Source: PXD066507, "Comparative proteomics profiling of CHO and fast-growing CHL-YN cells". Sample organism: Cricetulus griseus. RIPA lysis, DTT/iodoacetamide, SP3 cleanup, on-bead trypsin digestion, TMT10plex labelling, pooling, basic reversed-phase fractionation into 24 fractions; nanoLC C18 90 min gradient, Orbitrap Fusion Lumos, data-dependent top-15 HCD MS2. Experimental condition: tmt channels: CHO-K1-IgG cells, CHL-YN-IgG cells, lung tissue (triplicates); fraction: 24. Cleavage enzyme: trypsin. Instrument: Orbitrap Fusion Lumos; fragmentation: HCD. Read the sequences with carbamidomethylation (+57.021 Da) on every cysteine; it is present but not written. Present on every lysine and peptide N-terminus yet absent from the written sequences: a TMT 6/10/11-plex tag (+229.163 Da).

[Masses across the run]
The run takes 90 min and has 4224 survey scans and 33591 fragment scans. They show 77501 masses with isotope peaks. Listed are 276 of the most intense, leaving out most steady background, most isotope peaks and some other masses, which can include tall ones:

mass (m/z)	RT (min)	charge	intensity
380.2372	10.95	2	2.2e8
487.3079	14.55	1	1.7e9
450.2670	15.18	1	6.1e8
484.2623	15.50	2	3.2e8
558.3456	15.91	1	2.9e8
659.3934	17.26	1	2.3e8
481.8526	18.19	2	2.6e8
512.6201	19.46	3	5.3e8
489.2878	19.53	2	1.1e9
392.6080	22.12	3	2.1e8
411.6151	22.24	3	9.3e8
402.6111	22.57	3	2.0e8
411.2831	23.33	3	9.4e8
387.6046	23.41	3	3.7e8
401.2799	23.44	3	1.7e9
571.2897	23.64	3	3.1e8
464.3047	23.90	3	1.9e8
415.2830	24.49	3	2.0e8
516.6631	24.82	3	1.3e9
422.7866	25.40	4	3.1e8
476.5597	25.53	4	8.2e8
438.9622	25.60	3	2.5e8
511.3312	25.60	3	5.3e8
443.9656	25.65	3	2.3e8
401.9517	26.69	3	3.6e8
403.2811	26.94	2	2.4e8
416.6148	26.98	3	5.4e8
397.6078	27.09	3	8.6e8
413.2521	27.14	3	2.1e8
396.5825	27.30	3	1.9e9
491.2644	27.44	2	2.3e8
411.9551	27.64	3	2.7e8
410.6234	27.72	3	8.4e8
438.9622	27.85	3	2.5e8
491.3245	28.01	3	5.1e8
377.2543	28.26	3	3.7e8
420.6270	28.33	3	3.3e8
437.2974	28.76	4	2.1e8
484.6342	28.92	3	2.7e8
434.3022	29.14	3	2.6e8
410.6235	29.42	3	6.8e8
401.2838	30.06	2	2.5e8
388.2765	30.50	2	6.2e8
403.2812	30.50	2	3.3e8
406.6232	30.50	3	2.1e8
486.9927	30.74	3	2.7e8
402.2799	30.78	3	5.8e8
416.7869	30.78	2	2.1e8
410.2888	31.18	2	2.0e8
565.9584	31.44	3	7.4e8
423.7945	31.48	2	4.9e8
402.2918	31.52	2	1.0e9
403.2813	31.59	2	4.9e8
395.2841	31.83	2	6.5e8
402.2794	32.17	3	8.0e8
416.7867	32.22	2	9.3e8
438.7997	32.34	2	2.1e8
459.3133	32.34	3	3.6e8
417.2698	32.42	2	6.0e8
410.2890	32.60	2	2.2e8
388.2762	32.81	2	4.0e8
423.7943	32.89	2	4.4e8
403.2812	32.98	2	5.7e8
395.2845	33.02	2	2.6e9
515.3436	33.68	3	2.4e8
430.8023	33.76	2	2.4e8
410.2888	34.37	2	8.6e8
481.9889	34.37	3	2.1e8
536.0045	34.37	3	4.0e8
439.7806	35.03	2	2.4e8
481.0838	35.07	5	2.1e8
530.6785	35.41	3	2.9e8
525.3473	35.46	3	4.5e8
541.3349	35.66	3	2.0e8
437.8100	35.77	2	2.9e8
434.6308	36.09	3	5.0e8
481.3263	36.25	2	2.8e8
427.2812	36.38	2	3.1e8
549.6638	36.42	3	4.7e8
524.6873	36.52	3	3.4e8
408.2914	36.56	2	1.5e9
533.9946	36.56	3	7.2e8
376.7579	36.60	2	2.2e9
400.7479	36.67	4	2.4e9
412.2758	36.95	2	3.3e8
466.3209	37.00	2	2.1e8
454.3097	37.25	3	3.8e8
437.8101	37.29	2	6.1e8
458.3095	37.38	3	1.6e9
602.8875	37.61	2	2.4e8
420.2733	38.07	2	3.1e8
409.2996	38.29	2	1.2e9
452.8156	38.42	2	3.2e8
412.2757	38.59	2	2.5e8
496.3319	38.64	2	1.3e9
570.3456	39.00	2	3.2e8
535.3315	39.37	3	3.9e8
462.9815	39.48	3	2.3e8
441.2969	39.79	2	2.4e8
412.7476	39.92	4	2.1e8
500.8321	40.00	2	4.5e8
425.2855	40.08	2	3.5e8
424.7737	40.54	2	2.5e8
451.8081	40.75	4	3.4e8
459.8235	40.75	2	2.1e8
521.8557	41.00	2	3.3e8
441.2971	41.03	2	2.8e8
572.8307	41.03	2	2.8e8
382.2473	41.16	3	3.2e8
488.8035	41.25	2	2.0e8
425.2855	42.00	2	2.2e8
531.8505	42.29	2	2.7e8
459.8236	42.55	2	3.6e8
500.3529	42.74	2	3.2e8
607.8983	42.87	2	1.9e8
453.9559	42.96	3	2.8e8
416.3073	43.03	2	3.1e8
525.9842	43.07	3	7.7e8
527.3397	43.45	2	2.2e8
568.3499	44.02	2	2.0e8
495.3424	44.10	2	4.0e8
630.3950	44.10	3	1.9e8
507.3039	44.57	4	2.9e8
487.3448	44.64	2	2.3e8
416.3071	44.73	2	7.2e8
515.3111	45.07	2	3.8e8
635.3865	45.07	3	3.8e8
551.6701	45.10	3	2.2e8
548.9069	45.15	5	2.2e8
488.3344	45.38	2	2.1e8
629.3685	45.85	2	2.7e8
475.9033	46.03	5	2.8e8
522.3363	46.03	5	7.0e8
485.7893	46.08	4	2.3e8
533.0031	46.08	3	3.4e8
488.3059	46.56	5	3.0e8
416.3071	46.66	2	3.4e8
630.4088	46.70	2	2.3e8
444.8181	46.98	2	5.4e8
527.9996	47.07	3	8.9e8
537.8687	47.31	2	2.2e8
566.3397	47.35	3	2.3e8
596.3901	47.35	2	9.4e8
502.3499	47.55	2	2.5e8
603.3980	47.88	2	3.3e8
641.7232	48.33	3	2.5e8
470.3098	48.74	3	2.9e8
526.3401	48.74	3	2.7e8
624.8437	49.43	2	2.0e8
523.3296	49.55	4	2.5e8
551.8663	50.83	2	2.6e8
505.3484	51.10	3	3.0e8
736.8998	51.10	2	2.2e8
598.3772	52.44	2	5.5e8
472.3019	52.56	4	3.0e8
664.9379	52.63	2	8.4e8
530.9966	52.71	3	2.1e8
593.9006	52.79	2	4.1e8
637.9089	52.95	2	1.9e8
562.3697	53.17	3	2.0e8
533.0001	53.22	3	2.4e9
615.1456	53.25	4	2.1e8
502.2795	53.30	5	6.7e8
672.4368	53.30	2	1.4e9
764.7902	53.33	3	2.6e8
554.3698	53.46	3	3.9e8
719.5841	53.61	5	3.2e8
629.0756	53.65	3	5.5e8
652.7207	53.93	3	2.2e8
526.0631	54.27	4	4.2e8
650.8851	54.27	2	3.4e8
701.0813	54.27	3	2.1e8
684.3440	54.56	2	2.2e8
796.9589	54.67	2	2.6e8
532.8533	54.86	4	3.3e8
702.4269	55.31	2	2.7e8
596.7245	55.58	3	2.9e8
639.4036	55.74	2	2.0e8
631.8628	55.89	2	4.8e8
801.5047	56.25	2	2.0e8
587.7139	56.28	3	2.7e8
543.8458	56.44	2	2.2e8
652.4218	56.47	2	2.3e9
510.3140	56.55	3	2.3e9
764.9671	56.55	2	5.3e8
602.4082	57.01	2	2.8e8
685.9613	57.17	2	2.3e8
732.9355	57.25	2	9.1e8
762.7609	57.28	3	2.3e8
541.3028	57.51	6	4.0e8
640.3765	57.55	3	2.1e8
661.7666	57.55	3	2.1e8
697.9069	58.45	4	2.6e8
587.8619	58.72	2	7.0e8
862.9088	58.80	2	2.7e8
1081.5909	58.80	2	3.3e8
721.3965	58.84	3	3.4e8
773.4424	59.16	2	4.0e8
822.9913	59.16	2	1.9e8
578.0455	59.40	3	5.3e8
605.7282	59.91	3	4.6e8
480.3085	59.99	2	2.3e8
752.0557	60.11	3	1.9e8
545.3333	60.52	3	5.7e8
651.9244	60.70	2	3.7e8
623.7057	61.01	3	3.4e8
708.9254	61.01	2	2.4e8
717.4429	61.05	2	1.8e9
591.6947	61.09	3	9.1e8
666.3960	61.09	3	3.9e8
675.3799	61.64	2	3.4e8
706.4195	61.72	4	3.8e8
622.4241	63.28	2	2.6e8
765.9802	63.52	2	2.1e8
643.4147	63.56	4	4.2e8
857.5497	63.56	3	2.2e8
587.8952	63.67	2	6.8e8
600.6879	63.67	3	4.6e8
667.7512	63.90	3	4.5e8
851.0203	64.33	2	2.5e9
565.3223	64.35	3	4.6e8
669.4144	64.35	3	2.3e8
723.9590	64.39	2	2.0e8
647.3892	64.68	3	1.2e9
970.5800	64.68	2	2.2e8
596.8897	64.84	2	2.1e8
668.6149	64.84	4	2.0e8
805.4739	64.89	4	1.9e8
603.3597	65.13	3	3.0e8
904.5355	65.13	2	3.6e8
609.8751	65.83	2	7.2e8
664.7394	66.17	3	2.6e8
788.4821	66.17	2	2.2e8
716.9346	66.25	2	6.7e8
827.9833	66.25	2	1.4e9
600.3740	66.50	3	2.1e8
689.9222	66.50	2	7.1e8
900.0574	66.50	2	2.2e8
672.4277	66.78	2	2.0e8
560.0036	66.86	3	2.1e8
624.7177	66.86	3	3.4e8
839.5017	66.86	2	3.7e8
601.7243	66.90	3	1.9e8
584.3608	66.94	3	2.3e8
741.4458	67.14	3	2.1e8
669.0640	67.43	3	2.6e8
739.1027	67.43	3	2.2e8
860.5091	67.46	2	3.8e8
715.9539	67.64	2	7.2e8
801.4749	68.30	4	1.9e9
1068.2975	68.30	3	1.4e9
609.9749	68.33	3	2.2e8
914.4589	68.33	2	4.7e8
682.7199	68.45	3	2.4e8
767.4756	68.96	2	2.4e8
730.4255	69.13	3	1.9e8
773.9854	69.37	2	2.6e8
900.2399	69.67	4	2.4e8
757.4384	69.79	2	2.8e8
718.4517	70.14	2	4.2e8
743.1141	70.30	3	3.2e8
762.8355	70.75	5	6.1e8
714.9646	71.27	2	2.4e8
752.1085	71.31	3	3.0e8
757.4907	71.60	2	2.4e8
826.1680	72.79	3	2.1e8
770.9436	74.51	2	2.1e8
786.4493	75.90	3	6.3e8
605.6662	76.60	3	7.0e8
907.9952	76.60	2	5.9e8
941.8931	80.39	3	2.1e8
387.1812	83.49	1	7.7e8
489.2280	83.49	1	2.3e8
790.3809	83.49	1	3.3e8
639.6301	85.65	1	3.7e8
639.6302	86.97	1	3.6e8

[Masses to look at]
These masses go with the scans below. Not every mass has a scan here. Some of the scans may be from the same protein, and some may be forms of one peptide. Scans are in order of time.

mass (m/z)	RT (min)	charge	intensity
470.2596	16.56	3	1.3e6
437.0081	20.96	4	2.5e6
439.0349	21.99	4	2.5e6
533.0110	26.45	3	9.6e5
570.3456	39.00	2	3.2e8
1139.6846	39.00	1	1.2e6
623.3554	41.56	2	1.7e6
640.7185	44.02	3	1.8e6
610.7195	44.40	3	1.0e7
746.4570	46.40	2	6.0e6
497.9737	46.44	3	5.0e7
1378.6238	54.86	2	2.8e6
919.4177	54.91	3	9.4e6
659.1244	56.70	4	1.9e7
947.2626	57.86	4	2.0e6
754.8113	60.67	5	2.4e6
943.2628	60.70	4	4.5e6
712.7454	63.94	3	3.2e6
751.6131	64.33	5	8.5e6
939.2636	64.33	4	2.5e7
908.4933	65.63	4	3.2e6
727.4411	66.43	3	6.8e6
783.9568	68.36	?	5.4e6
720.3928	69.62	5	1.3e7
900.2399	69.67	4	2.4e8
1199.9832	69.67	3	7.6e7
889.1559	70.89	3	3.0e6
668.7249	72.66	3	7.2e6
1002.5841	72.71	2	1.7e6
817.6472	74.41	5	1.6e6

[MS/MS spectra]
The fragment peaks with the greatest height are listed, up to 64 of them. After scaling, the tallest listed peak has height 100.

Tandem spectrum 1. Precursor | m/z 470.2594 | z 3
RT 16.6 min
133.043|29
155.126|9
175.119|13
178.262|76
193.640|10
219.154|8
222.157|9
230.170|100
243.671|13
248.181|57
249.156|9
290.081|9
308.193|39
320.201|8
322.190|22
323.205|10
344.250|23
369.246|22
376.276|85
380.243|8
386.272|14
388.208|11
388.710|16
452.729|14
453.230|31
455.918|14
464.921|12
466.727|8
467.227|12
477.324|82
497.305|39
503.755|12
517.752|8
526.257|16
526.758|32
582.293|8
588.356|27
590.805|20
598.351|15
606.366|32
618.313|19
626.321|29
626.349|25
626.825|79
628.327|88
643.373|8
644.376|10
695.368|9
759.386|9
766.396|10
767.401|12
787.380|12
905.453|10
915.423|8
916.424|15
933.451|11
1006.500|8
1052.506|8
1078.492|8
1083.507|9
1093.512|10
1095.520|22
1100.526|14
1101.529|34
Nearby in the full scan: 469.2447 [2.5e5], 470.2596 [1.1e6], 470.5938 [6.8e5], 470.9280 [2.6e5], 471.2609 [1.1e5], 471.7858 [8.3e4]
Ranking:
#1 RQECETK | 99%
From: RalA-binding protein 1 (Ralbp1, G3HZ30)
Assigned peaks: 376.276 y(1); 477.324 y(2); 606.366 y(3); 766.396 y(4); 386.272 b(1); 193.640 b(1)^2; 643.373 b(3); 322.190 b(3)^2; 466.727 b(5)^2; 588.356 y(3)-18; 497.305 b(2)-17; 249.156 b(2)-17^2; 626.349 b(3)-17; 915.423 b(5)-17; 133.043 immonium C(cam); 230.170 tag ion

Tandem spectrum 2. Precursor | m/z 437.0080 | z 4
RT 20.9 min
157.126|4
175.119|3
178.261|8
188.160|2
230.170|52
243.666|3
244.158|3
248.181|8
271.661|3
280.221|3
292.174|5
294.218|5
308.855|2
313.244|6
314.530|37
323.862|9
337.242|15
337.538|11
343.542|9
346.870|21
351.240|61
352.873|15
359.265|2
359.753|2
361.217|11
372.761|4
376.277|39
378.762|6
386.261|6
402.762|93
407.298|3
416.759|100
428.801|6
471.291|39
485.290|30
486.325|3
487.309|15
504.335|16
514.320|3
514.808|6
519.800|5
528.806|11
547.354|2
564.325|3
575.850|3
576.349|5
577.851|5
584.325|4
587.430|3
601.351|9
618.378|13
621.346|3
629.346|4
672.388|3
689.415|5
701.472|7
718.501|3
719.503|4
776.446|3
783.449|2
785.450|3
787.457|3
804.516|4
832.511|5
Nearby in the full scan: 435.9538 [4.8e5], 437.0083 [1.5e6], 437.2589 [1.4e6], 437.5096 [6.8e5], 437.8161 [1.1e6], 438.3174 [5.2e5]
Ranking:
#1 KNMHSANQK | 99%
From: Perilipin (Plin2, G3IKA3)
Assigned peaks: 376.277 y(1); 504.335 y(2); 618.378 y(3); 689.415 y(4); 776.446 y(5); 587.430 b(1); 294.218 b(1)^2; 701.472 b(2); 351.240 b(2)^2; 832.511 b(3); 416.759 b(3)^2; 485.290 b(4)^2; 323.862 b(4)^3; 528.806 b(5)^2; 352.873 b(5)^3; 564.325 b(6)^2; 621.346 b(7)^2; 486.325 y(2)-18; 487.309 y(2)-17; 244.158 y(2)-17^2; 601.351 y(3)-17; 672.388 y(4)-17; 519.800 b(5)-18^2; 804.516 a(3); 230.170 tag ion

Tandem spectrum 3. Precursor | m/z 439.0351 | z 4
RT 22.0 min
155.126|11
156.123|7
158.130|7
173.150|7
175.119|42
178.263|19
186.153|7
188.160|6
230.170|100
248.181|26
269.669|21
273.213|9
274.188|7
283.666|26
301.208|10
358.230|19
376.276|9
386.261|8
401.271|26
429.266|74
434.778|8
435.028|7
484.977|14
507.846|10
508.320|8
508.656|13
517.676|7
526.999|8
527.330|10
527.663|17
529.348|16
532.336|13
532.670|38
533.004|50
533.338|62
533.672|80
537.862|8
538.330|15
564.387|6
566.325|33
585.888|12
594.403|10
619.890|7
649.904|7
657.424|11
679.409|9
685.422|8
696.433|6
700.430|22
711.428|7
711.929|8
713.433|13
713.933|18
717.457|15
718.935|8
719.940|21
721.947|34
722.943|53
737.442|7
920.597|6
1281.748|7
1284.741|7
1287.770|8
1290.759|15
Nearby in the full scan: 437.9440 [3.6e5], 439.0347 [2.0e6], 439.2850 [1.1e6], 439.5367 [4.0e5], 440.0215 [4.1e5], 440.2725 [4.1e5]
Ranking:
#1 AGAHLKGGAKR | 99%
From: Glyceraldehyde-3-phosphate dehydrogenase (GAPDH, P17244)
Assigned peaks: 175.119 y(1); 717.457 y(5); 537.862 y(6)^2; 594.403 y(7)^2; 484.977 y(10)^3; 301.208 b(1); 358.230 b(2); 429.266 b(3); 566.325 b(4); 283.666 b(4)^2; 679.409 b(5); 700.430 y(5)-17; 529.348 y(6)-17^2; 585.888 y(7)-17^2; 273.213 a(1); 401.271 a(3); 538.330 a(4); 434.778 parent-17^4; 230.170 tag ion; 435.028 parent-17^4 M+1

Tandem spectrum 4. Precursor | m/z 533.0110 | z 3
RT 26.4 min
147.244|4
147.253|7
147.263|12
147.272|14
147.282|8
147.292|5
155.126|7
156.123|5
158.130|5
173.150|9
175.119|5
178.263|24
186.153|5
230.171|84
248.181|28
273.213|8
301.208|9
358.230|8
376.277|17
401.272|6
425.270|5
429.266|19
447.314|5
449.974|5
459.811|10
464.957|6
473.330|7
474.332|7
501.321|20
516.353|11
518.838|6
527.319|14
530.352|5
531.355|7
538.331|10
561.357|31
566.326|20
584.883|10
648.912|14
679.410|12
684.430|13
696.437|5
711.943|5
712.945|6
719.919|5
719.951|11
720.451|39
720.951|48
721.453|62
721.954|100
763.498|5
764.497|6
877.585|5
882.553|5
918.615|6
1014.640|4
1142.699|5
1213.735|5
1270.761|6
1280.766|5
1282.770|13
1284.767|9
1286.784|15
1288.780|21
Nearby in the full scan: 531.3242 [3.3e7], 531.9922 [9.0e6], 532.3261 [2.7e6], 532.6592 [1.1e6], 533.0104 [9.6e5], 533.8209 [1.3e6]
Relative to scan 3, this peptide measures about 156.10 Da lighter. Recurring here: that scan's b(1), b(2), b(3), b(4) and b(5). Moved by the same mass, divided by the ion's charge: scan 3's y(5) to 561.357 (y(4) here), y(6)^2 to 459.811 (y(5)^2 here), y(7)^2 to 516.353 (y(6)^2 here).
Ranking:
#1 AGAHLKGGAK | 99%
From: Glyceraldehyde-3-phosphate dehydrogenase (GAPDH, P17244)
Assigned peaks: 376.277 y(1); 447.314 y(2); 561.357 y(4); 918.615 y(5); 459.811 y(5)^2; 516.353 y(6)^2; 584.883 y(7)^2; 648.912 y(9)^2; 301.208 b(1); 358.230 b(2); 429.266 b(3); 566.326 b(4); 679.410 b(5); 518.838 b(6)^2; 273.213 a(1); 401.272 a(3); 538.331 a(4); 230.171 tag ion

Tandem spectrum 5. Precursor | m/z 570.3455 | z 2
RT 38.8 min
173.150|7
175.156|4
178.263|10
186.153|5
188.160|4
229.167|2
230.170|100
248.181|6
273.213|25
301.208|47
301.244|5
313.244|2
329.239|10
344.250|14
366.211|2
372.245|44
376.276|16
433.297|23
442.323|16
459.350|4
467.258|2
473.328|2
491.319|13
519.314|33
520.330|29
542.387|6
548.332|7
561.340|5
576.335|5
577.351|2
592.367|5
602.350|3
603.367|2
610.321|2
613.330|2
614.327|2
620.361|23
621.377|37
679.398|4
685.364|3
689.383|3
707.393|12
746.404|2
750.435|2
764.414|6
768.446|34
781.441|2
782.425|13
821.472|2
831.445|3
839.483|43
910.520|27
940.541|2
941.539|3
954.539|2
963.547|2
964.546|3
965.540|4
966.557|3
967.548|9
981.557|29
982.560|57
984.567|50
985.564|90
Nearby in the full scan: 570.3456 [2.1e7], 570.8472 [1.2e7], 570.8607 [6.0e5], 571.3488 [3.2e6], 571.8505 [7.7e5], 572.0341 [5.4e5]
Ranking:
#1 AAFTSGK | 99%
From: Glyceraldehyde-3-phosphate dehydrogenase (GAPDH, P17244)
Assigned peaks: 376.276 y(1); 433.297 y(2); 520.330 y(3); 621.377 y(4); 768.446 y(5); 839.483 y(6); 301.208 b(1); 372.245 b(2); 519.314 b(3); 620.361 b(4); 707.393 b(5); 764.414 b(6); 603.367 y(4)-18; 750.435 y(5)-18; 821.472 y(6)-18; 602.350 b(4)-18; 689.383 b(5)-18; 746.404 b(6)-18; 273.213 a(1); 344.250 a(2); 491.319 a(3); 592.367 a(4); 679.398 a(5); 561.340 parent-18^2; 230.170 tag ion

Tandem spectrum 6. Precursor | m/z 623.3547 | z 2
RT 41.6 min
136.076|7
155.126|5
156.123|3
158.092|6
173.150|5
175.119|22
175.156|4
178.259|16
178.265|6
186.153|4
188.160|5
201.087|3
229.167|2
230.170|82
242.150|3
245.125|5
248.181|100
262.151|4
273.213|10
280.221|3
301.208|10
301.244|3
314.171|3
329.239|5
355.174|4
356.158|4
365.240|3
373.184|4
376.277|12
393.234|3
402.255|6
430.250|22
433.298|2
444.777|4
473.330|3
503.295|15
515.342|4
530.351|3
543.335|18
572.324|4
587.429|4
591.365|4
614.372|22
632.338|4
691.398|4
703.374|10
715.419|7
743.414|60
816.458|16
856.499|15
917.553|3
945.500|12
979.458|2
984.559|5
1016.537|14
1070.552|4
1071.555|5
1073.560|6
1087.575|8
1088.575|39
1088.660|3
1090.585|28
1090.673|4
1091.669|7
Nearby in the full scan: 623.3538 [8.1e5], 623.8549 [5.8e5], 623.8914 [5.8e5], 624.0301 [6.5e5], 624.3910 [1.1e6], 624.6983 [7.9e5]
Ranking:
#1 AEIAEIQSR | 99%
From: RalA-binding protein 1 (Ralbp1, G3HZ30)
Assigned peaks: 175.119 y(1); 262.151 y(2); 503.295 y(4); 632.338 y(5); 703.374 y(6); 816.458 y(7); 945.500 y(8); 301.208 b(1); 430.250 b(2); 543.335 b(3); 614.372 b(4); 743.414 b(5); 856.499 b(6); 984.559 b(7); 158.092 y(1)-17; 245.125 y(2)-17; 373.184 y(3)-17; 273.213 a(1); 402.255 a(2); 515.342 a(3); 715.419 a(5); 314.171 int. EIA; 230.170 tag ion

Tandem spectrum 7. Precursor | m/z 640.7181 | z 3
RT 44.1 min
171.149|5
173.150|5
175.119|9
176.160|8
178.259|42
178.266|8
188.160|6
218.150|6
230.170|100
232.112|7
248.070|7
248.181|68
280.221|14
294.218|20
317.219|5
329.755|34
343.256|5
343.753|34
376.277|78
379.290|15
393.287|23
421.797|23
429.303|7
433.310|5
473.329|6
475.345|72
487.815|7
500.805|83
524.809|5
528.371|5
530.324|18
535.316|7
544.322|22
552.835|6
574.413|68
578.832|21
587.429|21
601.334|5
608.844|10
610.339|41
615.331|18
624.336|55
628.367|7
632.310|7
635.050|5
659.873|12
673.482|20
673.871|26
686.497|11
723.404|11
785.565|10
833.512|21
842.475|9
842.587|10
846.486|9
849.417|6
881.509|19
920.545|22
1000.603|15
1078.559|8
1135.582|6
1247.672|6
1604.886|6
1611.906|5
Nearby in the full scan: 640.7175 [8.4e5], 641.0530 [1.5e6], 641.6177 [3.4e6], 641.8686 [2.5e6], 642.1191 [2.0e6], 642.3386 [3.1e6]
Ranking:
#1 VKVGVNRFGCIGR | 45%
#2 something else | 55%
From: a variant or close relative of Glyceraldehyde-3-phosphate dehydrogenase (GAPDH, P17244), if the peptide is right
Assigned peaks: 175.119 y(1); 1078.559 y(9); 1135.582 y(10); 686.497 b(2); 343.753 b(2)^2; 785.565 b(3); 393.287 b(3)^2; 842.587 b(4); 421.797 b(4)^2; 230.170 tag ion
Looks chimeric with: KVVGCSCVVVK/3 at m/z 641.39, with 376.277 y(1); 475.345 y(2); 574.413 y(3); 673.482 y(4); 833.512 y(5); 920.545 y(6)

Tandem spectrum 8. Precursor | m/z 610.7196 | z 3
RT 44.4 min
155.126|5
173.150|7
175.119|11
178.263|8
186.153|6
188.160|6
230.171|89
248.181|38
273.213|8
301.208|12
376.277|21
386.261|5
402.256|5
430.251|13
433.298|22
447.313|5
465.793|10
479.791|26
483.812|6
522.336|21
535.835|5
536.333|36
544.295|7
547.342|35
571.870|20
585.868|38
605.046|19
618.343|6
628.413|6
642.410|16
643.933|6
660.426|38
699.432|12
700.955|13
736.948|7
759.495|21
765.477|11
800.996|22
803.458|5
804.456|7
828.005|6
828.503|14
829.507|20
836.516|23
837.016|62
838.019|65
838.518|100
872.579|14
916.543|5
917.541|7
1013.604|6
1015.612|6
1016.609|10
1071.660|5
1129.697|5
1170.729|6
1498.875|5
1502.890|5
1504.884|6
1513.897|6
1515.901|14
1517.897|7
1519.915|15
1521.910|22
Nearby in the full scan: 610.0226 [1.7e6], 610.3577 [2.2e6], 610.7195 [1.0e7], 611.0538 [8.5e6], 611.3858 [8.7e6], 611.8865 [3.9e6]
Ranking:
#1 AENGKLVINGK | 65%
#2 AENGKIVLNGK | 30%
From: Glyceraldehyde-3-phosphate dehydrogenase (GAPDH, P17244)
Assigned peaks under the best match: 376.277 y(1); 433.298 y(2); 547.342 y(3); 660.426 y(4); 759.495 y(5); 872.579 y(6); 643.933 y(8)^2; 700.955 y(9)^2; 765.477 y(10)^2; 301.208 b(1); 430.251 b(2); 544.295 b(3); 479.791 b(5)^2; 1071.660 b(6); 536.333 b(6)^2; 1170.729 b(7); 585.868 b(7)^2; 642.410 b(8)^2; 699.432 b(9)^2; 273.213 a(1); 402.256 a(2); 605.046 parent-17^3; 230.171 tag ion

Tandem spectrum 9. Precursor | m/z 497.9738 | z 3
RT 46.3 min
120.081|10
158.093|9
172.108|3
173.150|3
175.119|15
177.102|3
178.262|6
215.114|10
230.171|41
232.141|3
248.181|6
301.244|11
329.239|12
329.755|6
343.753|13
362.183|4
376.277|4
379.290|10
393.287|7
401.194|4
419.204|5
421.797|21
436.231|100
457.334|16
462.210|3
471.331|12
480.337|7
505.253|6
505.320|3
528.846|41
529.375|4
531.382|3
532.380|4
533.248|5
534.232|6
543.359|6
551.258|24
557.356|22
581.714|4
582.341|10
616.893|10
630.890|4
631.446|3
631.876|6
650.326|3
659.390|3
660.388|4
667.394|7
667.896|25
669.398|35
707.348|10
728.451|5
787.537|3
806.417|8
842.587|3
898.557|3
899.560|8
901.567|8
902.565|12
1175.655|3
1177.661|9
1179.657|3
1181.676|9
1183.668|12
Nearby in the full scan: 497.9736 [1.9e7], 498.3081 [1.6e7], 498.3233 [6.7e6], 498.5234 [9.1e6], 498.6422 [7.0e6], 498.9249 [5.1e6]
Ranking:
#1 VKVGVN(+0.98)GFGR | 99%
From: Glyceraldehyde-3-phosphate dehydrogenase (GAPDH, P17244)
Assigned peaks: 175.119 y(1); 232.141 y(2); 436.231 y(4); 551.258 y(5); 650.326 y(6); 707.348 y(7); 806.417 y(8); 582.341 y(9)^2; 329.239 b(1); 343.753 b(2)^2; 393.287 b(3)^2; 842.587 b(4); 421.797 b(4)^2; 471.331 b(5)^2; 528.846 b(6)^2; 557.356 b(7)^2; 630.890 b(8)^2; 158.093 y(1)-17; 215.114 y(2)-17; 362.183 y(3)-17; 419.204 y(4)-17; 534.232 y(5)-17; 301.244 a(1); 457.334 int. KV; 120.081 immonium F; 230.171 tag ion

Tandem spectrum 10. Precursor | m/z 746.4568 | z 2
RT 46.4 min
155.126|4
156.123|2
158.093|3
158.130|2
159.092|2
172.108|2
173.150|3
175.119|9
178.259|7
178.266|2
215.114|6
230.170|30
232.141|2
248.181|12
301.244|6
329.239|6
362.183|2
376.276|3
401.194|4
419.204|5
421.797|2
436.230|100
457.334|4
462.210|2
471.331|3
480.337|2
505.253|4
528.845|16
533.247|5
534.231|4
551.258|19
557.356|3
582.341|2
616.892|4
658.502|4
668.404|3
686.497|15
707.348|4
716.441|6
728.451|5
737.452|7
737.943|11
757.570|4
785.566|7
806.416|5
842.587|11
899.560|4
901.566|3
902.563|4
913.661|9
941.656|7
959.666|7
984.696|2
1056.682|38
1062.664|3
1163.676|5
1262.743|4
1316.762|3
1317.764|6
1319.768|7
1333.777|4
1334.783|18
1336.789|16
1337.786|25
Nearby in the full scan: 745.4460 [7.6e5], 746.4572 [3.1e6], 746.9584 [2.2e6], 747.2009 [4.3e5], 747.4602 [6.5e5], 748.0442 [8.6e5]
Same neutral mass as scan 9, at another charge and at about the same time. The peaks in common include that scan's b(7)^2, y(1), y(2), y(4), y(5), y(7), y(8) and y(9)^2.
Ranking:
#1 VKVGVN(+0.98)GFGR | 99%
From: Glyceraldehyde-3-phosphate dehydrogenase (GAPDH, P17244)
Assigned peaks: 175.119 y(1); 232.141 y(2); 436.230 y(4); 551.258 y(5); 707.348 y(7); 806.416 y(8); 1163.676 y(9); 582.341 y(9)^2; 329.239 b(1); 686.497 b(2); 785.566 b(3); 842.587 b(4); 941.656 b(5); 471.331 b(5)^2; 1056.682 b(6); 528.845 b(6)^2; 557.356 b(7)^2; 158.093 y(1)-17; 215.114 y(2)-17; 362.183 y(3)-17; 419.204 y(4)-17; 534.231 y(5)-17; 301.244 a(1); 658.502 a(2); 757.570 a(3); 913.661 a(5); 737.452 parent-18^2; 737.943 parent-17^2; 457.334 int. KV; 230.170 tag ion

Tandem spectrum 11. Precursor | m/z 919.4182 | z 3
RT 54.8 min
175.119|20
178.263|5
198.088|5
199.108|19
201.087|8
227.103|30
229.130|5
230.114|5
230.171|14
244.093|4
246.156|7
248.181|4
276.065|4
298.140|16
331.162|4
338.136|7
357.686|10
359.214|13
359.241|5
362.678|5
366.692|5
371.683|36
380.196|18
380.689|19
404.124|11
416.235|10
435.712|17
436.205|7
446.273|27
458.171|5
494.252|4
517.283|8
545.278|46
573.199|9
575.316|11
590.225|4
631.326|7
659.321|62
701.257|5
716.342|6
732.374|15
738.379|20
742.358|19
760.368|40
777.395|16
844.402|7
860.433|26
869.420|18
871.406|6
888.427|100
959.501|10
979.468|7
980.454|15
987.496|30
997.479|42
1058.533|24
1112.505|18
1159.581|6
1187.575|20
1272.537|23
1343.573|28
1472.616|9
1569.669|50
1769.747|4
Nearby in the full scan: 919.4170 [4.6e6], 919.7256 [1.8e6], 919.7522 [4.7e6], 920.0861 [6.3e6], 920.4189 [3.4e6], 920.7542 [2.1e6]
Ranking:
#1 EGENTQVAEPEACDQMYESLAR | 99%
From: Mitochondrial nucleoid factor 1 (LOC100773172, G3I6V1)
Assigned peaks: 175.119 y(1); 246.156 y(2); 359.241 y(3); 446.273 y(4); 575.316 y(5); 738.379 y(6); 869.420 y(7); 997.479 y(8); 1112.505 y(9); 1272.537 y(10); 1343.573 y(11); 1472.616 y(12); 1569.669 y(13); 1769.747 y(15); 359.214 b(1); 416.235 b(2); 545.278 b(3); 659.321 b(4); 760.368 b(5); 888.427 b(6); 987.496 b(7); 1058.533 b(8); 1187.575 b(9); 229.130 y(2)-17; 979.468 y(8)-18; 980.454 y(8)-17; 742.358 b(5)-18; 871.406 b(6)-17; 517.283 a(3); 631.326 a(4); 732.374 a(5); 860.433 a(6); 959.501 a(7); 1159.581 a(9); 199.108 int. EP-28; 201.087 int. AE; 227.103 int. EP; 230.114 int. TQ; 244.093 int. EN; 276.065 int. CD; 298.140 int. AEP; 404.124 int. CDQ; 458.171 int. PEAC; 573.199 int. PEACD; 701.257 int. PEACDQ; 230.171 tag ion

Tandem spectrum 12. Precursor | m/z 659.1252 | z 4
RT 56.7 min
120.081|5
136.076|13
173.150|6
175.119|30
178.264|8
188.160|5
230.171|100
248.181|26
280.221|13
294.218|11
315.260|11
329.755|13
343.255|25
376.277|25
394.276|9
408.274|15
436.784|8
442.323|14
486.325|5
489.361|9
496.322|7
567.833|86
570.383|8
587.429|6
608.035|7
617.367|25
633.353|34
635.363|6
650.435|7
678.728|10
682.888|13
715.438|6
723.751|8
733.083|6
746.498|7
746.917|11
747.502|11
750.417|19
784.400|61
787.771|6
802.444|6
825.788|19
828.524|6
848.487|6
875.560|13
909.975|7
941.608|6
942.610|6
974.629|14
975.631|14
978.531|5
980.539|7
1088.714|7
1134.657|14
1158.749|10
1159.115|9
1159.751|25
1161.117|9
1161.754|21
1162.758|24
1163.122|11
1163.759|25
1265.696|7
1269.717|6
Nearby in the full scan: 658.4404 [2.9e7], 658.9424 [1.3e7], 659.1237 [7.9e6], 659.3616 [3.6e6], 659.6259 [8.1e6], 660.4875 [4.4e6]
Ranking:
#1 KVEGFDMVQKPSYYVR | 99%
From: Perilipin (Plin2, G3IKA3)
Assigned peaks: 175.119 y(1); 784.400 y(6); 1269.717 y(8); 635.363 y(8)^2; 750.417 y(10)^2; 909.975 y(13)^2; 587.429 b(1); 294.218 b(1)^2; 408.274 b(3)^2; 436.784 b(4)^2; 1134.657 b(6); 567.833 b(6)^2; 1265.696 b(7); 633.353 b(7)^2; 682.888 b(8)^2; 746.917 b(9)^2; 617.367 b(10)^3; 678.728 b(12)^3; 733.083 b(13)^3; 486.325 int. QK; 120.081 immonium F; 136.076 immonium Y; 230.171 tag ion

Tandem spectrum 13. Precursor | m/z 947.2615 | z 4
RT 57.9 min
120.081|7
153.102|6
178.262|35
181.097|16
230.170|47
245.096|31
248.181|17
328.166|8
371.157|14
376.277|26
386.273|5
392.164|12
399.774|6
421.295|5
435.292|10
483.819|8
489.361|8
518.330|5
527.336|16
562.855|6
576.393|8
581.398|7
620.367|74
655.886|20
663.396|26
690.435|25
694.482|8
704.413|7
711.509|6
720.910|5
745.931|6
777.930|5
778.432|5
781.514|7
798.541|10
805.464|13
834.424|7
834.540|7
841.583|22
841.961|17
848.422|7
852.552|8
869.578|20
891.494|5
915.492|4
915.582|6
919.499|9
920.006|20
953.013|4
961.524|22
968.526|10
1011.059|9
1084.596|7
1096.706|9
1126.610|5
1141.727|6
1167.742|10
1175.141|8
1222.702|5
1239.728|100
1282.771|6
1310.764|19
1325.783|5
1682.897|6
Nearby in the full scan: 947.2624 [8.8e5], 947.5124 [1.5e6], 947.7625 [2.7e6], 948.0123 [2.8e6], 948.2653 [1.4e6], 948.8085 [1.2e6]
Ranking:
#1 RVIISAPSADAPM(+15.99)FVM(+15.99)GVNQDKYDNSLK | 99%
From: Glyceraldehyde-3-phosphate dehydrogenase (GAPDH, P17244)
Assigned peaks: 376.277 y(1); 489.361 y(2); 576.393 y(3); 690.435 y(4); 805.464 y(5); 968.526 y(6); 1325.783 y(7); 663.396 y(7)^2; 720.910 y(8)^2; 841.961 y(10)^2; 891.494 y(11)^2; 920.006 y(12)^2; 386.273 b(1); 711.509 b(4); 798.541 b(5); 399.774 b(5)^2; 869.578 b(6); 435.292 b(6)^2; 483.819 b(7)^2; 527.336 b(8)^2; 562.855 b(9)^2; 1239.728 b(10); 620.367 b(10)^2; 1310.764 b(11); 655.886 b(11)^2; 704.413 b(12)^2; 777.930 b(13)^2; 581.398 b(3)-17; 694.482 b(4)-17; 781.514 b(5)-17; 852.552 b(6)-17; 518.330 b(8)-18^2; 1222.702 b(10)-17; 841.583 a(6); 1282.771 a(11); 245.096 int. PM(+15.99); 371.157 int. PSAD; 392.164 int. PM(+15.99)F; 120.081 immonium F; 230.170 tag ion; 778.432 b(13)^2 M+1

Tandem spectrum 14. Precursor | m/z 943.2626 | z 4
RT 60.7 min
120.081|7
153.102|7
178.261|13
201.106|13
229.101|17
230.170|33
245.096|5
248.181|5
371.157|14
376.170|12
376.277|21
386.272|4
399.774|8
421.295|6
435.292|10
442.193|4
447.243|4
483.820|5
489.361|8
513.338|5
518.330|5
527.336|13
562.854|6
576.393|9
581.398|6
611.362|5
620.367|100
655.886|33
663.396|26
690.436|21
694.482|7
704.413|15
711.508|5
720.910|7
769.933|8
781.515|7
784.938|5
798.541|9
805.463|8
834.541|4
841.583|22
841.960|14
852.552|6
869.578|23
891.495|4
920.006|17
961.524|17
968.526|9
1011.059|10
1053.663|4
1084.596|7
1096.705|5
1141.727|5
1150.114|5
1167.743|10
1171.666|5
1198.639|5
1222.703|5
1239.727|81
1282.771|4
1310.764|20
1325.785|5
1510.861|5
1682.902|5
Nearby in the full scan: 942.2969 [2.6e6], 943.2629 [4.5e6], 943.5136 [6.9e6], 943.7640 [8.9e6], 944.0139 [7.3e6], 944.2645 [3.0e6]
Against scan 13, the neutral mass is about 16.00 Da lighter. Shared peaks include scan 13's y(5), y(6), y(7), y(7)^2, y(8)^2, y(10)^2, y(11)^2 and y(12)^2. Moved by the same mass, divided by the ion's charge: scan 13's b(13)^2 to 769.933.
Ranking:
#1 RVIISAPSADAPMFVM(+15.99)GVNQDKYDNSLK | 95%
#2 RVIISAPSADAPM(+15.99)FVMGVNQDKYDNSLK | 5%
From: Glyceraldehyde-3-phosphate dehydrogenase (GAPDH, P17244)
Assigned peaks under the best match: 376.277 y(1); 489.361 y(2); 576.393 y(3); 690.436 y(4); 805.463 y(5); 968.526 y(6); 1325.785 y(7); 663.396 y(7)^2; 720.910 y(8)^2; 784.938 y(9)^2; 1682.902 y(10); 841.960 y(10)^2; 891.495 y(11)^2; 920.006 y(12)^2; 386.272 b(1); 711.508 b(4); 798.541 b(5); 399.774 b(5)^2; 869.578 b(6); 435.292 b(6)^2; 483.820 b(7)^2; 1053.663 b(8); 527.336 b(8)^2; 562.854 b(9)^2; 1239.727 b(10); 620.367 b(10)^2; 1310.764 b(11); 655.886 b(11)^2; 704.413 b(12)^2; 769.933 b(13)^2; 581.398 b(3)-17; 694.482 b(4)-17; 781.515 b(5)-17; 852.552 b(6)-17; 518.330 b(8)-18^2; 1222.703 b(10)-17; 611.362 b(10)-18^2; 841.583 a(6); 1282.771 a(11); 201.106 int. PM-28; 229.101 int. PM; 371.157 int. PSAD; 376.170 int. PMF; 442.193 int. PSADA; 120.081 immonium F; 230.170 tag ion

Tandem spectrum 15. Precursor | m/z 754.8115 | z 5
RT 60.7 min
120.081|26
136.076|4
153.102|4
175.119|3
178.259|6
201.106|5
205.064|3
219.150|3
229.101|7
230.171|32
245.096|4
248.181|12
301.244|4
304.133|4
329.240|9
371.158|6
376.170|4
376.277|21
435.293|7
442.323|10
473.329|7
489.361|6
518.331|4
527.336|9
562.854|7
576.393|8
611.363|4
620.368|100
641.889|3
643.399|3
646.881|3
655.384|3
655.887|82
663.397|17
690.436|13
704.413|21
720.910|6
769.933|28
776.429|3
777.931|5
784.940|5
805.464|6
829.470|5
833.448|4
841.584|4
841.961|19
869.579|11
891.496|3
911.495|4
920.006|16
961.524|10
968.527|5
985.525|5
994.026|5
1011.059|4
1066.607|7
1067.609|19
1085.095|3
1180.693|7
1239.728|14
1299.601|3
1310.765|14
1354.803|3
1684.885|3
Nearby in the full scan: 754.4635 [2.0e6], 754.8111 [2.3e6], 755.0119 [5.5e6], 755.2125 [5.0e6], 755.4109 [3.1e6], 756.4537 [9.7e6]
The same neutral mass as scan 14, at another charge and at about the same time. A modification may sit on another residue here, which would move the fragments between the two sites. Recurring here: scan 14's y(5), y(6), y(7)^2, y(8)^2, y(9)^2, y(10)^2, y(11)^2 and y(12)^2.
Ranking:
#1 RVIISAPSADAPM(+15.99)FVMGVNQDKYDNSLK | 85%
#2 RVIISAPSADAPMFVM(+15.99)GVNQDKYDNSLK | 10%
From: Glyceraldehyde-3-phosphate dehydrogenase (GAPDH, P17244)
Assigned peaks under the best match: 376.277 y(1); 489.361 y(2); 576.393 y(3); 690.436 y(4); 805.464 y(5); 968.527 y(6); 663.397 y(7)^2; 720.910 y(8)^2; 784.940 y(9)^2; 841.961 y(10)^2; 891.496 y(11)^2; 920.006 y(12)^2; 985.525 y(13)^2; 869.579 b(6); 435.293 b(6)^2; 527.336 b(8)^2; 562.854 b(9)^2; 1239.728 b(10); 620.368 b(10)^2; 1310.765 b(11); 655.887 b(11)^2; 704.413 b(12)^2; 777.931 b(13)^2; 776.429 y(9)-17^2; 833.448 y(10)-17^2; 911.495 y(12)-17^2; 518.331 b(8)-18^2; 611.363 b(10)-18^2; 646.881 b(11)-18^2; 1684.885 b(14)-17; 841.584 a(6); 245.096 int. PM(+15.99); 371.158 int. PSAD; 120.081 immonium F; 136.076 immonium Y; 230.171 tag ion

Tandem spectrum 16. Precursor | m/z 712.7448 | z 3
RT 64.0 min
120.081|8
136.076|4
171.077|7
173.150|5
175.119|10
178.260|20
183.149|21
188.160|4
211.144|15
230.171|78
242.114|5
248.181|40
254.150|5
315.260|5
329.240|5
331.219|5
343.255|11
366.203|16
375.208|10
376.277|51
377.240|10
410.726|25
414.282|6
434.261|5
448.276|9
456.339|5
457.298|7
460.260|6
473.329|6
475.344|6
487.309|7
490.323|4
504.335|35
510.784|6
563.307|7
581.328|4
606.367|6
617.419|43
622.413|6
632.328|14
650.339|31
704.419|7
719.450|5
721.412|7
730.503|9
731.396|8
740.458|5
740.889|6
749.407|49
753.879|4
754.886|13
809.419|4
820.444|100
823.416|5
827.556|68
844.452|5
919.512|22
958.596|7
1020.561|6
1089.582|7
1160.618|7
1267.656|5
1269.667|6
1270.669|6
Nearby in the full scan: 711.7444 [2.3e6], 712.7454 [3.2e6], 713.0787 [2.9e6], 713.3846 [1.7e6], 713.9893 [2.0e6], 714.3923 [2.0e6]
Ranking:
#1 TMTSVAVTSAMPIIQK | 99%
From: Perilipin (Plin2, G3IKA3)
Assigned peaks: 376.277 y(1); 504.335 y(2); 617.419 y(3); 730.503 y(4); 827.556 y(5); 414.282 y(5)^2; 958.596 y(6); 331.219 b(1); 563.307 b(3); 650.339 b(4); 749.407 b(5); 820.444 b(6); 919.512 b(7); 1020.561 b(8); 487.309 y(2)-17; 632.328 b(4)-18; 731.396 b(5)-18; 1089.582 b(9)-18; 1160.618 b(10)-18; 434.261 a(2); 721.412 a(5); 183.149 int. PI-28; 211.144 int. PI; 230.171 tag ion

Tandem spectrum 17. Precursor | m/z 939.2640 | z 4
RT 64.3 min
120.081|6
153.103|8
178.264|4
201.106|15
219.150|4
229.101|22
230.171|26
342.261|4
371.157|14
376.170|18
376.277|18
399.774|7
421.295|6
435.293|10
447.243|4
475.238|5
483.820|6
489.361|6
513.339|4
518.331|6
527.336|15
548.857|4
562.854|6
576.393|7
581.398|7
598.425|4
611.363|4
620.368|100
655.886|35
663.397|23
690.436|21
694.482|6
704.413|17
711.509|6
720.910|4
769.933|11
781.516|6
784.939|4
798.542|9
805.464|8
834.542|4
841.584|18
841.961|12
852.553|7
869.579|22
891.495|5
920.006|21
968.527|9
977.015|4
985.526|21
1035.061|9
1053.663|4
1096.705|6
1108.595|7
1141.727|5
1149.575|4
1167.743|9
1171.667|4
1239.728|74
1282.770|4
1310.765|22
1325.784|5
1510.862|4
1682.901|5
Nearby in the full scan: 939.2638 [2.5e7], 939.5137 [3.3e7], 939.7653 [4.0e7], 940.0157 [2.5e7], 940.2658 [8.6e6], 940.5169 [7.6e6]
Compared with scan 15, the neutral mass is about 15.99 Da lighter. The peaks in common include scan 15's y(6), y(7)^2, y(8)^2, y(9)^2, y(10)^2, y(11)^2, y(12)^2 and y(13)^2. Moved by the same mass, divided by the ion's charge: that scan's b(13)^2 to 769.933.
Ranking:
#1 RVIISAPSADAPMFVMGVNQDKYDNSLK | 99%
From: Glyceraldehyde-3-phosphate dehydrogenase (GAPDH, P17244)
Assigned peaks: 376.277 y(1); 489.361 y(2); 576.393 y(3); 690.436 y(4); 805.464 y(5); 968.527 y(6); 1325.784 y(7); 663.397 y(7)^2; 720.910 y(8)^2; 784.939 y(9)^2; 1682.901 y(10); 841.961 y(10)^2; 891.495 y(11)^2; 920.006 y(12)^2; 985.526 y(13)^2; 1035.061 y(14)^2; 1108.595 y(15)^2; 598.425 b(3); 711.509 b(4); 798.542 b(5); 399.774 b(5)^2; 869.579 b(6); 435.293 b(6)^2; 483.820 b(7)^2; 1053.663 b(8); 527.336 b(8)^2; 562.854 b(9)^2; 1239.728 b(10); 620.368 b(10)^2; 1310.765 b(11); 655.886 b(11)^2; 704.413 b(12)^2; 769.933 b(13)^2; 977.015 y(13)-17^2; 581.398 b(3)-17; 694.482 b(4)-17; 781.516 b(5)-17; 852.553 b(6)-17; 518.331 b(8)-18^2; 611.363 b(10)-18^2; 841.584 a(6); 1282.770 a(11); 201.106 int. PM-28; 229.101 int. PM; 371.157 int. PSAD; 376.170 int. PMF; 475.238 int. PMFV; 120.081 immonium F; 230.171 tag ion

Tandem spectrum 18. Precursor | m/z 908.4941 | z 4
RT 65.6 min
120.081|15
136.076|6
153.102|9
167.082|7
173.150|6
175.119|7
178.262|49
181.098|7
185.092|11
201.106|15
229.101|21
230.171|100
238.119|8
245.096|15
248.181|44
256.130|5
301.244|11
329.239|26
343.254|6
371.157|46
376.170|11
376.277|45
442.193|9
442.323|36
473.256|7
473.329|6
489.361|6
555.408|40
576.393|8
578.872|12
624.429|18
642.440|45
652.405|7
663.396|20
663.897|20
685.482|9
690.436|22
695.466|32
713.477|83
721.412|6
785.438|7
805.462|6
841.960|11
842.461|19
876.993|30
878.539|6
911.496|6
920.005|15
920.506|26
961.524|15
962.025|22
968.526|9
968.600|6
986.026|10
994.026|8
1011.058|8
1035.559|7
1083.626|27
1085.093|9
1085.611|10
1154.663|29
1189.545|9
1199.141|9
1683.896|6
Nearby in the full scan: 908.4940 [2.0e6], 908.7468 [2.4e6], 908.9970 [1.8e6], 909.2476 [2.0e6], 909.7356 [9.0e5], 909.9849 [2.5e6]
Ranking:
#1 VIISSPSADAPM(+15.99)FVMGVNQDKYDNSLK with an M+1 precursor | 25%
#2 VIISSPSADAPMFVM(+15.99)GVNQDKYDNSLK with an M+1 precursor | 20%
#3 VIISSPSADAPM(+15.99)FVMGVN(+0.98)QDKYDNSLK | 20%
#4 VIISSPSADAPM(+15.99)FVMGVNQ(+0.98)DKYDNSLK | 15%
#5 something else | 20%
From: a variant or close relative of Glyceraldehyde-3-phosphate dehydrogenase (GAPDH, P17244), if the peptide is right
Assigned peaks under the best match: 376.277 y(1); 489.361 y(2); 576.393 y(3); 690.436 y(4); 805.462 y(5); 968.526 y(6); 663.396 y(7)^2; 841.960 y(10)^2; 920.005 y(12)^2; 329.239 b(1); 442.323 b(2); 555.408 b(3); 642.440 b(4); 911.496 y(12)-17^2; 624.429 b(4)-18; 301.244 a(1); 238.119 int. PSA-18; 256.130 int. PSA; 371.157 int. PSAD; 442.193 int. PSADA; 120.081 immonium F; 136.076 immonium Y; 230.171 tag ion; 663.897 y(7)^2 M+1; 842.461 y(10)^2 M+1; 920.506 y(12)^2 M+1

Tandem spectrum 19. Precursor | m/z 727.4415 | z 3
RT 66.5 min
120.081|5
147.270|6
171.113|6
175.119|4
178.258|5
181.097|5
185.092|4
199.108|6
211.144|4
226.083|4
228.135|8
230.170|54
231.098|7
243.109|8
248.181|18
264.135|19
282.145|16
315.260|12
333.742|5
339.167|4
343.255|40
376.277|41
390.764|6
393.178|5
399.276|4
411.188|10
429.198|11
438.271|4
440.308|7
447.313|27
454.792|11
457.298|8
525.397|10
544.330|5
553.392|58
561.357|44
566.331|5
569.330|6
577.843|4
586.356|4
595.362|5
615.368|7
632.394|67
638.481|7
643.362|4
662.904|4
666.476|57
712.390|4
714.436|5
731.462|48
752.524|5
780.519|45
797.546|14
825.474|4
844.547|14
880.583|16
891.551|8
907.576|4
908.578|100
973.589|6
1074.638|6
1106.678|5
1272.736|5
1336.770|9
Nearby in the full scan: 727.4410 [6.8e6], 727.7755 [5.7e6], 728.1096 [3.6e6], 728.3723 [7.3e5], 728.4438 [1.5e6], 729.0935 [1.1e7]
Ranking:
#1 LPILNQPTTEIVANAK | 99%
From: Perilipin (Plin2, G3IKA3)
Assigned peaks: 376.277 y(1); 447.313 y(2); 561.357 y(3); 632.394 y(4); 731.462 y(5); 844.547 y(6); 973.589 y(7); 1074.638 y(8); 1272.736 y(10); 343.255 b(1); 440.308 b(2); 553.392 b(3); 666.476 b(4); 780.519 b(5); 908.578 b(6); 1106.678 b(8); 1336.770 b(10); 544.330 y(3)-17; 615.368 y(4)-17; 714.436 y(5)-17; 891.551 b(6)-17; 315.260 a(1); 525.397 a(3); 638.481 a(4); 752.524 a(5); 880.583 a(6); 171.113 int. VA; 181.097 int. PT-18; 199.108 int. PT; 211.144 int. PI; 228.135 int. LN; 231.098 int. TE; 243.109 int. NQ; 429.198 int. PTTE; 438.271 int. PILN; 566.331 int. PILNQ; 230.170 tag ion

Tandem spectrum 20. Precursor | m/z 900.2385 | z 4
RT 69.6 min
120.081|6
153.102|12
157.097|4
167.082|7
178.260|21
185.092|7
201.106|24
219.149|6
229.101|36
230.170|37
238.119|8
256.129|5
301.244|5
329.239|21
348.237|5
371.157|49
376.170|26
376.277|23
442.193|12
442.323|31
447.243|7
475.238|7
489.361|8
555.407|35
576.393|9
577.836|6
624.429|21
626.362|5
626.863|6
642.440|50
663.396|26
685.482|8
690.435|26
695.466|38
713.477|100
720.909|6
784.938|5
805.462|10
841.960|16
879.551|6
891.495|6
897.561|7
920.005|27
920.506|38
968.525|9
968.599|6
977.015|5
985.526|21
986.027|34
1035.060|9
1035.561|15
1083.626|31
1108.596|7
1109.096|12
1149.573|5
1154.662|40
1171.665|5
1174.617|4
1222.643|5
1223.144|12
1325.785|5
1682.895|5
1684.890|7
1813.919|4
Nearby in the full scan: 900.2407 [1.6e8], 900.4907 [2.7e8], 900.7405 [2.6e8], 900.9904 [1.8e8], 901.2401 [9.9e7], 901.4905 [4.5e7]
Against scan 17, this peptide measures about 156.10 Da lighter. Shared peaks include that scan's y(8)^2, y(9)^2, y(10)^2, y(11)^2, y(12)^2, y(13)^2, y(14)^2 and y(15)^2. Shifted by that mass: that scan's b(3) to 442.323 (b(2) here), b(4) to 555.407 (b(3) here), b(5) to 642.440 (b(4) here), b(6) to 713.477 (b(5) here), b(8) to 897.561 (b(7) here).
Ranking:
#1 VIISAPSADAPMFVMGVNQDKYDNSLK | 99%
From: Glyceraldehyde-3-phosphate dehydrogenase (GAPDH, P17244)
Assigned peaks: 376.277 y(1); 489.361 y(2); 576.393 y(3); 690.435 y(4); 805.462 y(5); 968.525 y(6); 1325.785 y(7); 663.396 y(7)^2; 720.909 y(8)^2; 784.938 y(9)^2; 841.960 y(10)^2; 891.495 y(11)^2; 920.005 y(12)^2; 985.526 y(13)^2; 1035.060 y(14)^2; 1108.596 y(15)^2; 1222.643 y(17)^2; 329.239 b(1); 442.323 b(2); 555.407 b(3); 642.440 b(4); 713.477 b(5); 897.561 b(7); 968.599 b(8); 1083.626 b(9); 1154.662 b(10); 977.015 y(13)-17^2; 624.429 b(4)-18; 695.466 b(5)-18; 879.551 b(7)-18; 301.244 a(1); 685.482 a(5); 157.097 int. GV; 167.082 int. PS-18; 185.092 int. PS; 201.106 int. PM-28; 229.101 int. PM; 238.119 int. SAP-18; 256.129 int. SAP; 371.157 int. PSAD; 376.170 int. PMF; 442.193 int. PSADA; 475.238 int. PMFV; 120.081 immonium F; 230.170 tag ion; 920.506 y(12)^2 M+1; 986.027 y(13)^2 M+1; 1035.561 y(14)^2 M+1; 1109.096 y(15)^2 M+1; 1223.144 y(17)^2 M+1

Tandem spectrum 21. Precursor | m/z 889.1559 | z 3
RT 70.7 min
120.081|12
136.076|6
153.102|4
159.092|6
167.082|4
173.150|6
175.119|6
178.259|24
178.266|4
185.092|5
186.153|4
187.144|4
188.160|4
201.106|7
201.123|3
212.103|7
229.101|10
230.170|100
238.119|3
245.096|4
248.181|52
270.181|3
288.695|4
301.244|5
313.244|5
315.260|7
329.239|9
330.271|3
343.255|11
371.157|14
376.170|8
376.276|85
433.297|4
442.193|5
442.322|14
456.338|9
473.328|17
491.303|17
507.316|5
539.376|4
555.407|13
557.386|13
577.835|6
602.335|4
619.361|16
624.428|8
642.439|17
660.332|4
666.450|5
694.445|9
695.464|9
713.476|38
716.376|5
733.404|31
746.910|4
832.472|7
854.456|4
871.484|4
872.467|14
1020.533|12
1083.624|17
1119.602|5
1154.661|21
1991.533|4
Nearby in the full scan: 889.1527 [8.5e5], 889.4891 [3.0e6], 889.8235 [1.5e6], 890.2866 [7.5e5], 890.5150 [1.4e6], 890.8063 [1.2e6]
Ranking:
#1 VIISAPSADAPM(+15.99)FVMGVNQDK with an M+1 precursor | 80%
#2 VIISAPSADAP(+15.99)MFVMGVNQDK with an M+1 precursor | 10%
From: Glyceraldehyde-3-phosphate dehydrogenase (GAPDH, P17244)
Assigned peaks under the best match: 376.276 y(1); 491.303 y(2); 619.361 y(3); 733.404 y(4); 832.472 y(5); 1020.533 y(7); 1119.602 y(8); 329.239 b(1); 442.322 b(2); 555.407 b(3); 642.439 b(4); 713.476 b(5); 1083.624 b(9); 1154.661 b(10); 602.335 y(3)-17; 716.376 y(4)-17; 871.484 y(6)-18; 872.467 y(6)-17; 624.428 b(4)-18; 695.464 b(5)-18; 301.244 a(1); 167.082 int. PS-18; 185.092 int. PS; 201.123 int. IS; 245.096 int. PM(+15.99); 371.157 int. PSAD; 442.193 int. PSADA; 120.081 immonium F; 230.170 tag ion

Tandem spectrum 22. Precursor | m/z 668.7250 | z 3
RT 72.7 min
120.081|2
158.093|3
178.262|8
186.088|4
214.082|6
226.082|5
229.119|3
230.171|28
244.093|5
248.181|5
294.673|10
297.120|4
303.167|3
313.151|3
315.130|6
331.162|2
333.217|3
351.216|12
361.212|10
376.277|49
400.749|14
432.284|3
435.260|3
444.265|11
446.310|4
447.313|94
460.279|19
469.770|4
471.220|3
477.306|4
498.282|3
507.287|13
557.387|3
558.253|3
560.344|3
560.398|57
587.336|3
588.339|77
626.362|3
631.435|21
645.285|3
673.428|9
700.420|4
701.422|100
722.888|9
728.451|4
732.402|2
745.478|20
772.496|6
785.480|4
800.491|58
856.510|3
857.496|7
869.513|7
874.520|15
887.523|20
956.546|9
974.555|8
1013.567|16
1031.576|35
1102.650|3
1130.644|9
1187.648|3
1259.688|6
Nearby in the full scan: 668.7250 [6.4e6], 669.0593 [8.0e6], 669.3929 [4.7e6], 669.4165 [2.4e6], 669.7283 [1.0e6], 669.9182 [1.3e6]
Ranking:
#1 MVQLVSSGVENALAK | 99%
From: Perilipin (Plin2, G3IKA3)
Assigned peaks: 376.277 y(1); 447.313 y(2); 560.398 y(3); 631.435 y(4); 745.478 y(5); 874.520 y(6); 361.212 b(1); 460.279 b(2); 588.339 b(3); 701.422 b(4); 800.491 b(5); 887.523 b(6); 974.555 b(7); 1031.576 b(8); 1130.644 b(9); 1259.688 b(10); 728.451 y(5)-17; 856.510 y(6)-18; 857.496 y(6)-17; 1187.648 y(10)-17; 869.513 b(6)-18; 956.546 b(7)-18; 1013.567 b(8)-18; 333.217 a(1); 432.284 a(2); 560.344 a(3); 673.428 a(4); 772.496 a(5); 1102.650 a(9); 158.093 int. NA-28; 186.088 int. NA; 226.082 int. EN-18; 229.119 int. VE; 244.093 int. EN; 297.120 int. ENA-18; 315.130 int. ENA; 331.162 int. VSSG; 230.171 tag ion

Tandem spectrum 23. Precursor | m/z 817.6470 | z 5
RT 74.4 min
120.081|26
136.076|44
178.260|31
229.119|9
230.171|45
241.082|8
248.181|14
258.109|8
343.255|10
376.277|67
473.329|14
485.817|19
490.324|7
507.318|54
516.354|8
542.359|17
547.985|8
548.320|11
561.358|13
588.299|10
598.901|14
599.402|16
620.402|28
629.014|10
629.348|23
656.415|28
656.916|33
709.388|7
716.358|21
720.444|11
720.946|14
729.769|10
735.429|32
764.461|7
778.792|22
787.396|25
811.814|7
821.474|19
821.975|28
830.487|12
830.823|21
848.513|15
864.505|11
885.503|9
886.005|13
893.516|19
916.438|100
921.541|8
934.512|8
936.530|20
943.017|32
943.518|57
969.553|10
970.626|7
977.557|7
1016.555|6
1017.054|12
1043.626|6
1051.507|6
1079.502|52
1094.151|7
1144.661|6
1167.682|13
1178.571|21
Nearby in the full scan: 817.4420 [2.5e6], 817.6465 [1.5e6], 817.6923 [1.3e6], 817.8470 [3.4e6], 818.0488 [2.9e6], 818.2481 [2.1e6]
Against scan 4, the neutral mass is about 2487.19 Da heavier. Recurring here: that scan's y(1), y(4) and y(6)^2.
Ranking:
#1 WGDAGAEYVVESTGVFTTMEKAGAHLKGGAK | 99%
From: Glyceraldehyde-3-phosphate dehydrogenase (GAPDH, P17244)
Assigned peaks: 376.277 y(1); 561.358 y(4); 516.354 y(6)^2; 620.402 y(8)^2; 1043.626 y(14)^2; 1094.151 y(15)^2; 729.769 y(15)^3; 1167.682 y(16)^2; 778.792 y(16)^3; 811.814 y(17)^3; 830.823 y(18)^3; 864.505 y(19)^3; 893.516 y(20)^3; 936.530 y(21)^3; 969.553 y(22)^3; 588.299 b(3); 716.358 b(5); 787.396 b(6); 916.438 b(7); 1079.502 b(8); 1178.571 b(9); 1051.507 a(8); 229.119 int. VE; 258.109 int. GAE; 120.081 immonium F; 136.076 immonium Y; 230.171 tag ion
Looks chimeric with: KFVHLLDQSDQDFQEELDLMK/4 at m/z 817.19, with 507.318 y(2); 735.429 y(4); 848.513 y(5); 970.626 b(4); 977.557 y(6)

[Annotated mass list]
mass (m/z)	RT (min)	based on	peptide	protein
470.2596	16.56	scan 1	RQECETK	Ralbp1
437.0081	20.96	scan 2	KNMHSANQK	Plin2
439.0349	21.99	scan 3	AGAHLKGGAKR	GAPDH
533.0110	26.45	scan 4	AGAHLKGGAK	GAPDH
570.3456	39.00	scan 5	AAFTSGK	GAPDH
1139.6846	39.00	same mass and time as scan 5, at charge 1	AAFTSGK	GAPDH
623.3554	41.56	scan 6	AEIAEIQSR	Ralbp1
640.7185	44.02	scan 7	VKVGVNRFGCIGR (only a guess)	a variant or close relative of GAPDH, if the peptide is right
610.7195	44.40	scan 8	AENGKLVINGK (I or L uncertain)	GAPDH
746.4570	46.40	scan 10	VKVGVN(+0.98)GFGR	GAPDH
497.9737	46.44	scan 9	VKVGVN(+0.98)GFGR	GAPDH
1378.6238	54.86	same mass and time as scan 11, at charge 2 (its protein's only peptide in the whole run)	EGENTQVAEPEACDQMYESLAR	Mitochondrial nucleoid factor 1 (G3I6V1) (rests on one peptide)
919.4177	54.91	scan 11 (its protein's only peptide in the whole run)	EGENTQVAEPEACDQMYESLAR	Mitochondrial nucleoid factor 1 (G3I6V1) (rests on one peptide)
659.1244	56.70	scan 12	KVEGFDMVQKPSYYVR	Plin2
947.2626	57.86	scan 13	RVIISAPSADAPM(+15.99)FVM(+15.99)GVNQDKYDNSLK	GAPDH
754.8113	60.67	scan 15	RVIISAPSADAPM(+15.99)FVMGVNQDKYDNSLK (site uncertain)	GAPDH
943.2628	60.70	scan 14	RVIISAPSADAPMFVM(+15.99)GVNQDKYDNSLK (site uncertain)	GAPDH
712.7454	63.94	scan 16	TMTSVAVTSAMPIIQK	Plin2
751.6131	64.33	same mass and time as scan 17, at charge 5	RVIISAPSADAPMFVMGVNQDKYDNSLK	GAPDH
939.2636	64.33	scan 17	RVIISAPSADAPMFVMGVNQDKYDNSLK	GAPDH
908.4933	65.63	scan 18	VIISSPSADAPM(+15.99)FVMGVNQDKYDNSLK with an M+1 precursor (only a guess)	a variant or close relative of GAPDH, if the peptide is right
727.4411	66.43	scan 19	LPILNQPTTEIVANAK	Plin2
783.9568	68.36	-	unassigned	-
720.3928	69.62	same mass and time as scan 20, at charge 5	VIISAPSADAPMFVMGVNQDKYDNSLK	GAPDH
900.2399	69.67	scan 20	VIISAPSADAPMFVMGVNQDKYDNSLK	GAPDH
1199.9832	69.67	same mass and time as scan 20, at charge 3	VIISAPSADAPMFVMGVNQDKYDNSLK	GAPDH
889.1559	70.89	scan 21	VIISAPSADAPM(+15.99)FVMGVNQDK with an M+1 precursor (site uncertain)	GAPDH
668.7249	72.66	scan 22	MVQLVSSGVENALAK	Plin2
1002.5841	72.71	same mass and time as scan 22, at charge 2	MVQLVSSGVENALAK	Plin2
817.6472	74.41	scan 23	WGDAGAEYVVESTGVFTTMEKAGAHLKGGAK	GAPDH

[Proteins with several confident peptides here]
- Scans 1 and 6: 2 peptides of RalA-binding protein 1 (Ralbp1, G3HZ30). These scans cover residues 443-449 and 514-522 of its 643 residues.
- Scans 2, 12, 16, 19 and 22: 5 peptides of Perilipin (Plin2, G3IKA3). These scans cover residues 56-71, 94-109, 168-182, 204-219 and 265-273 of its 432 residues.
- Scans 3, 4, 5, 8, 9, 10, 13, 14, 15, 17, 20, 21 and 23: 9 peptides of Glyceraldehyde-3-phosphate dehydrogenase (GAPDH, P17244). These scans cover residues 2-11, 19-25, 60-70 and 85-143 of its 333 residues. Scans 7 and 18 may belong here too.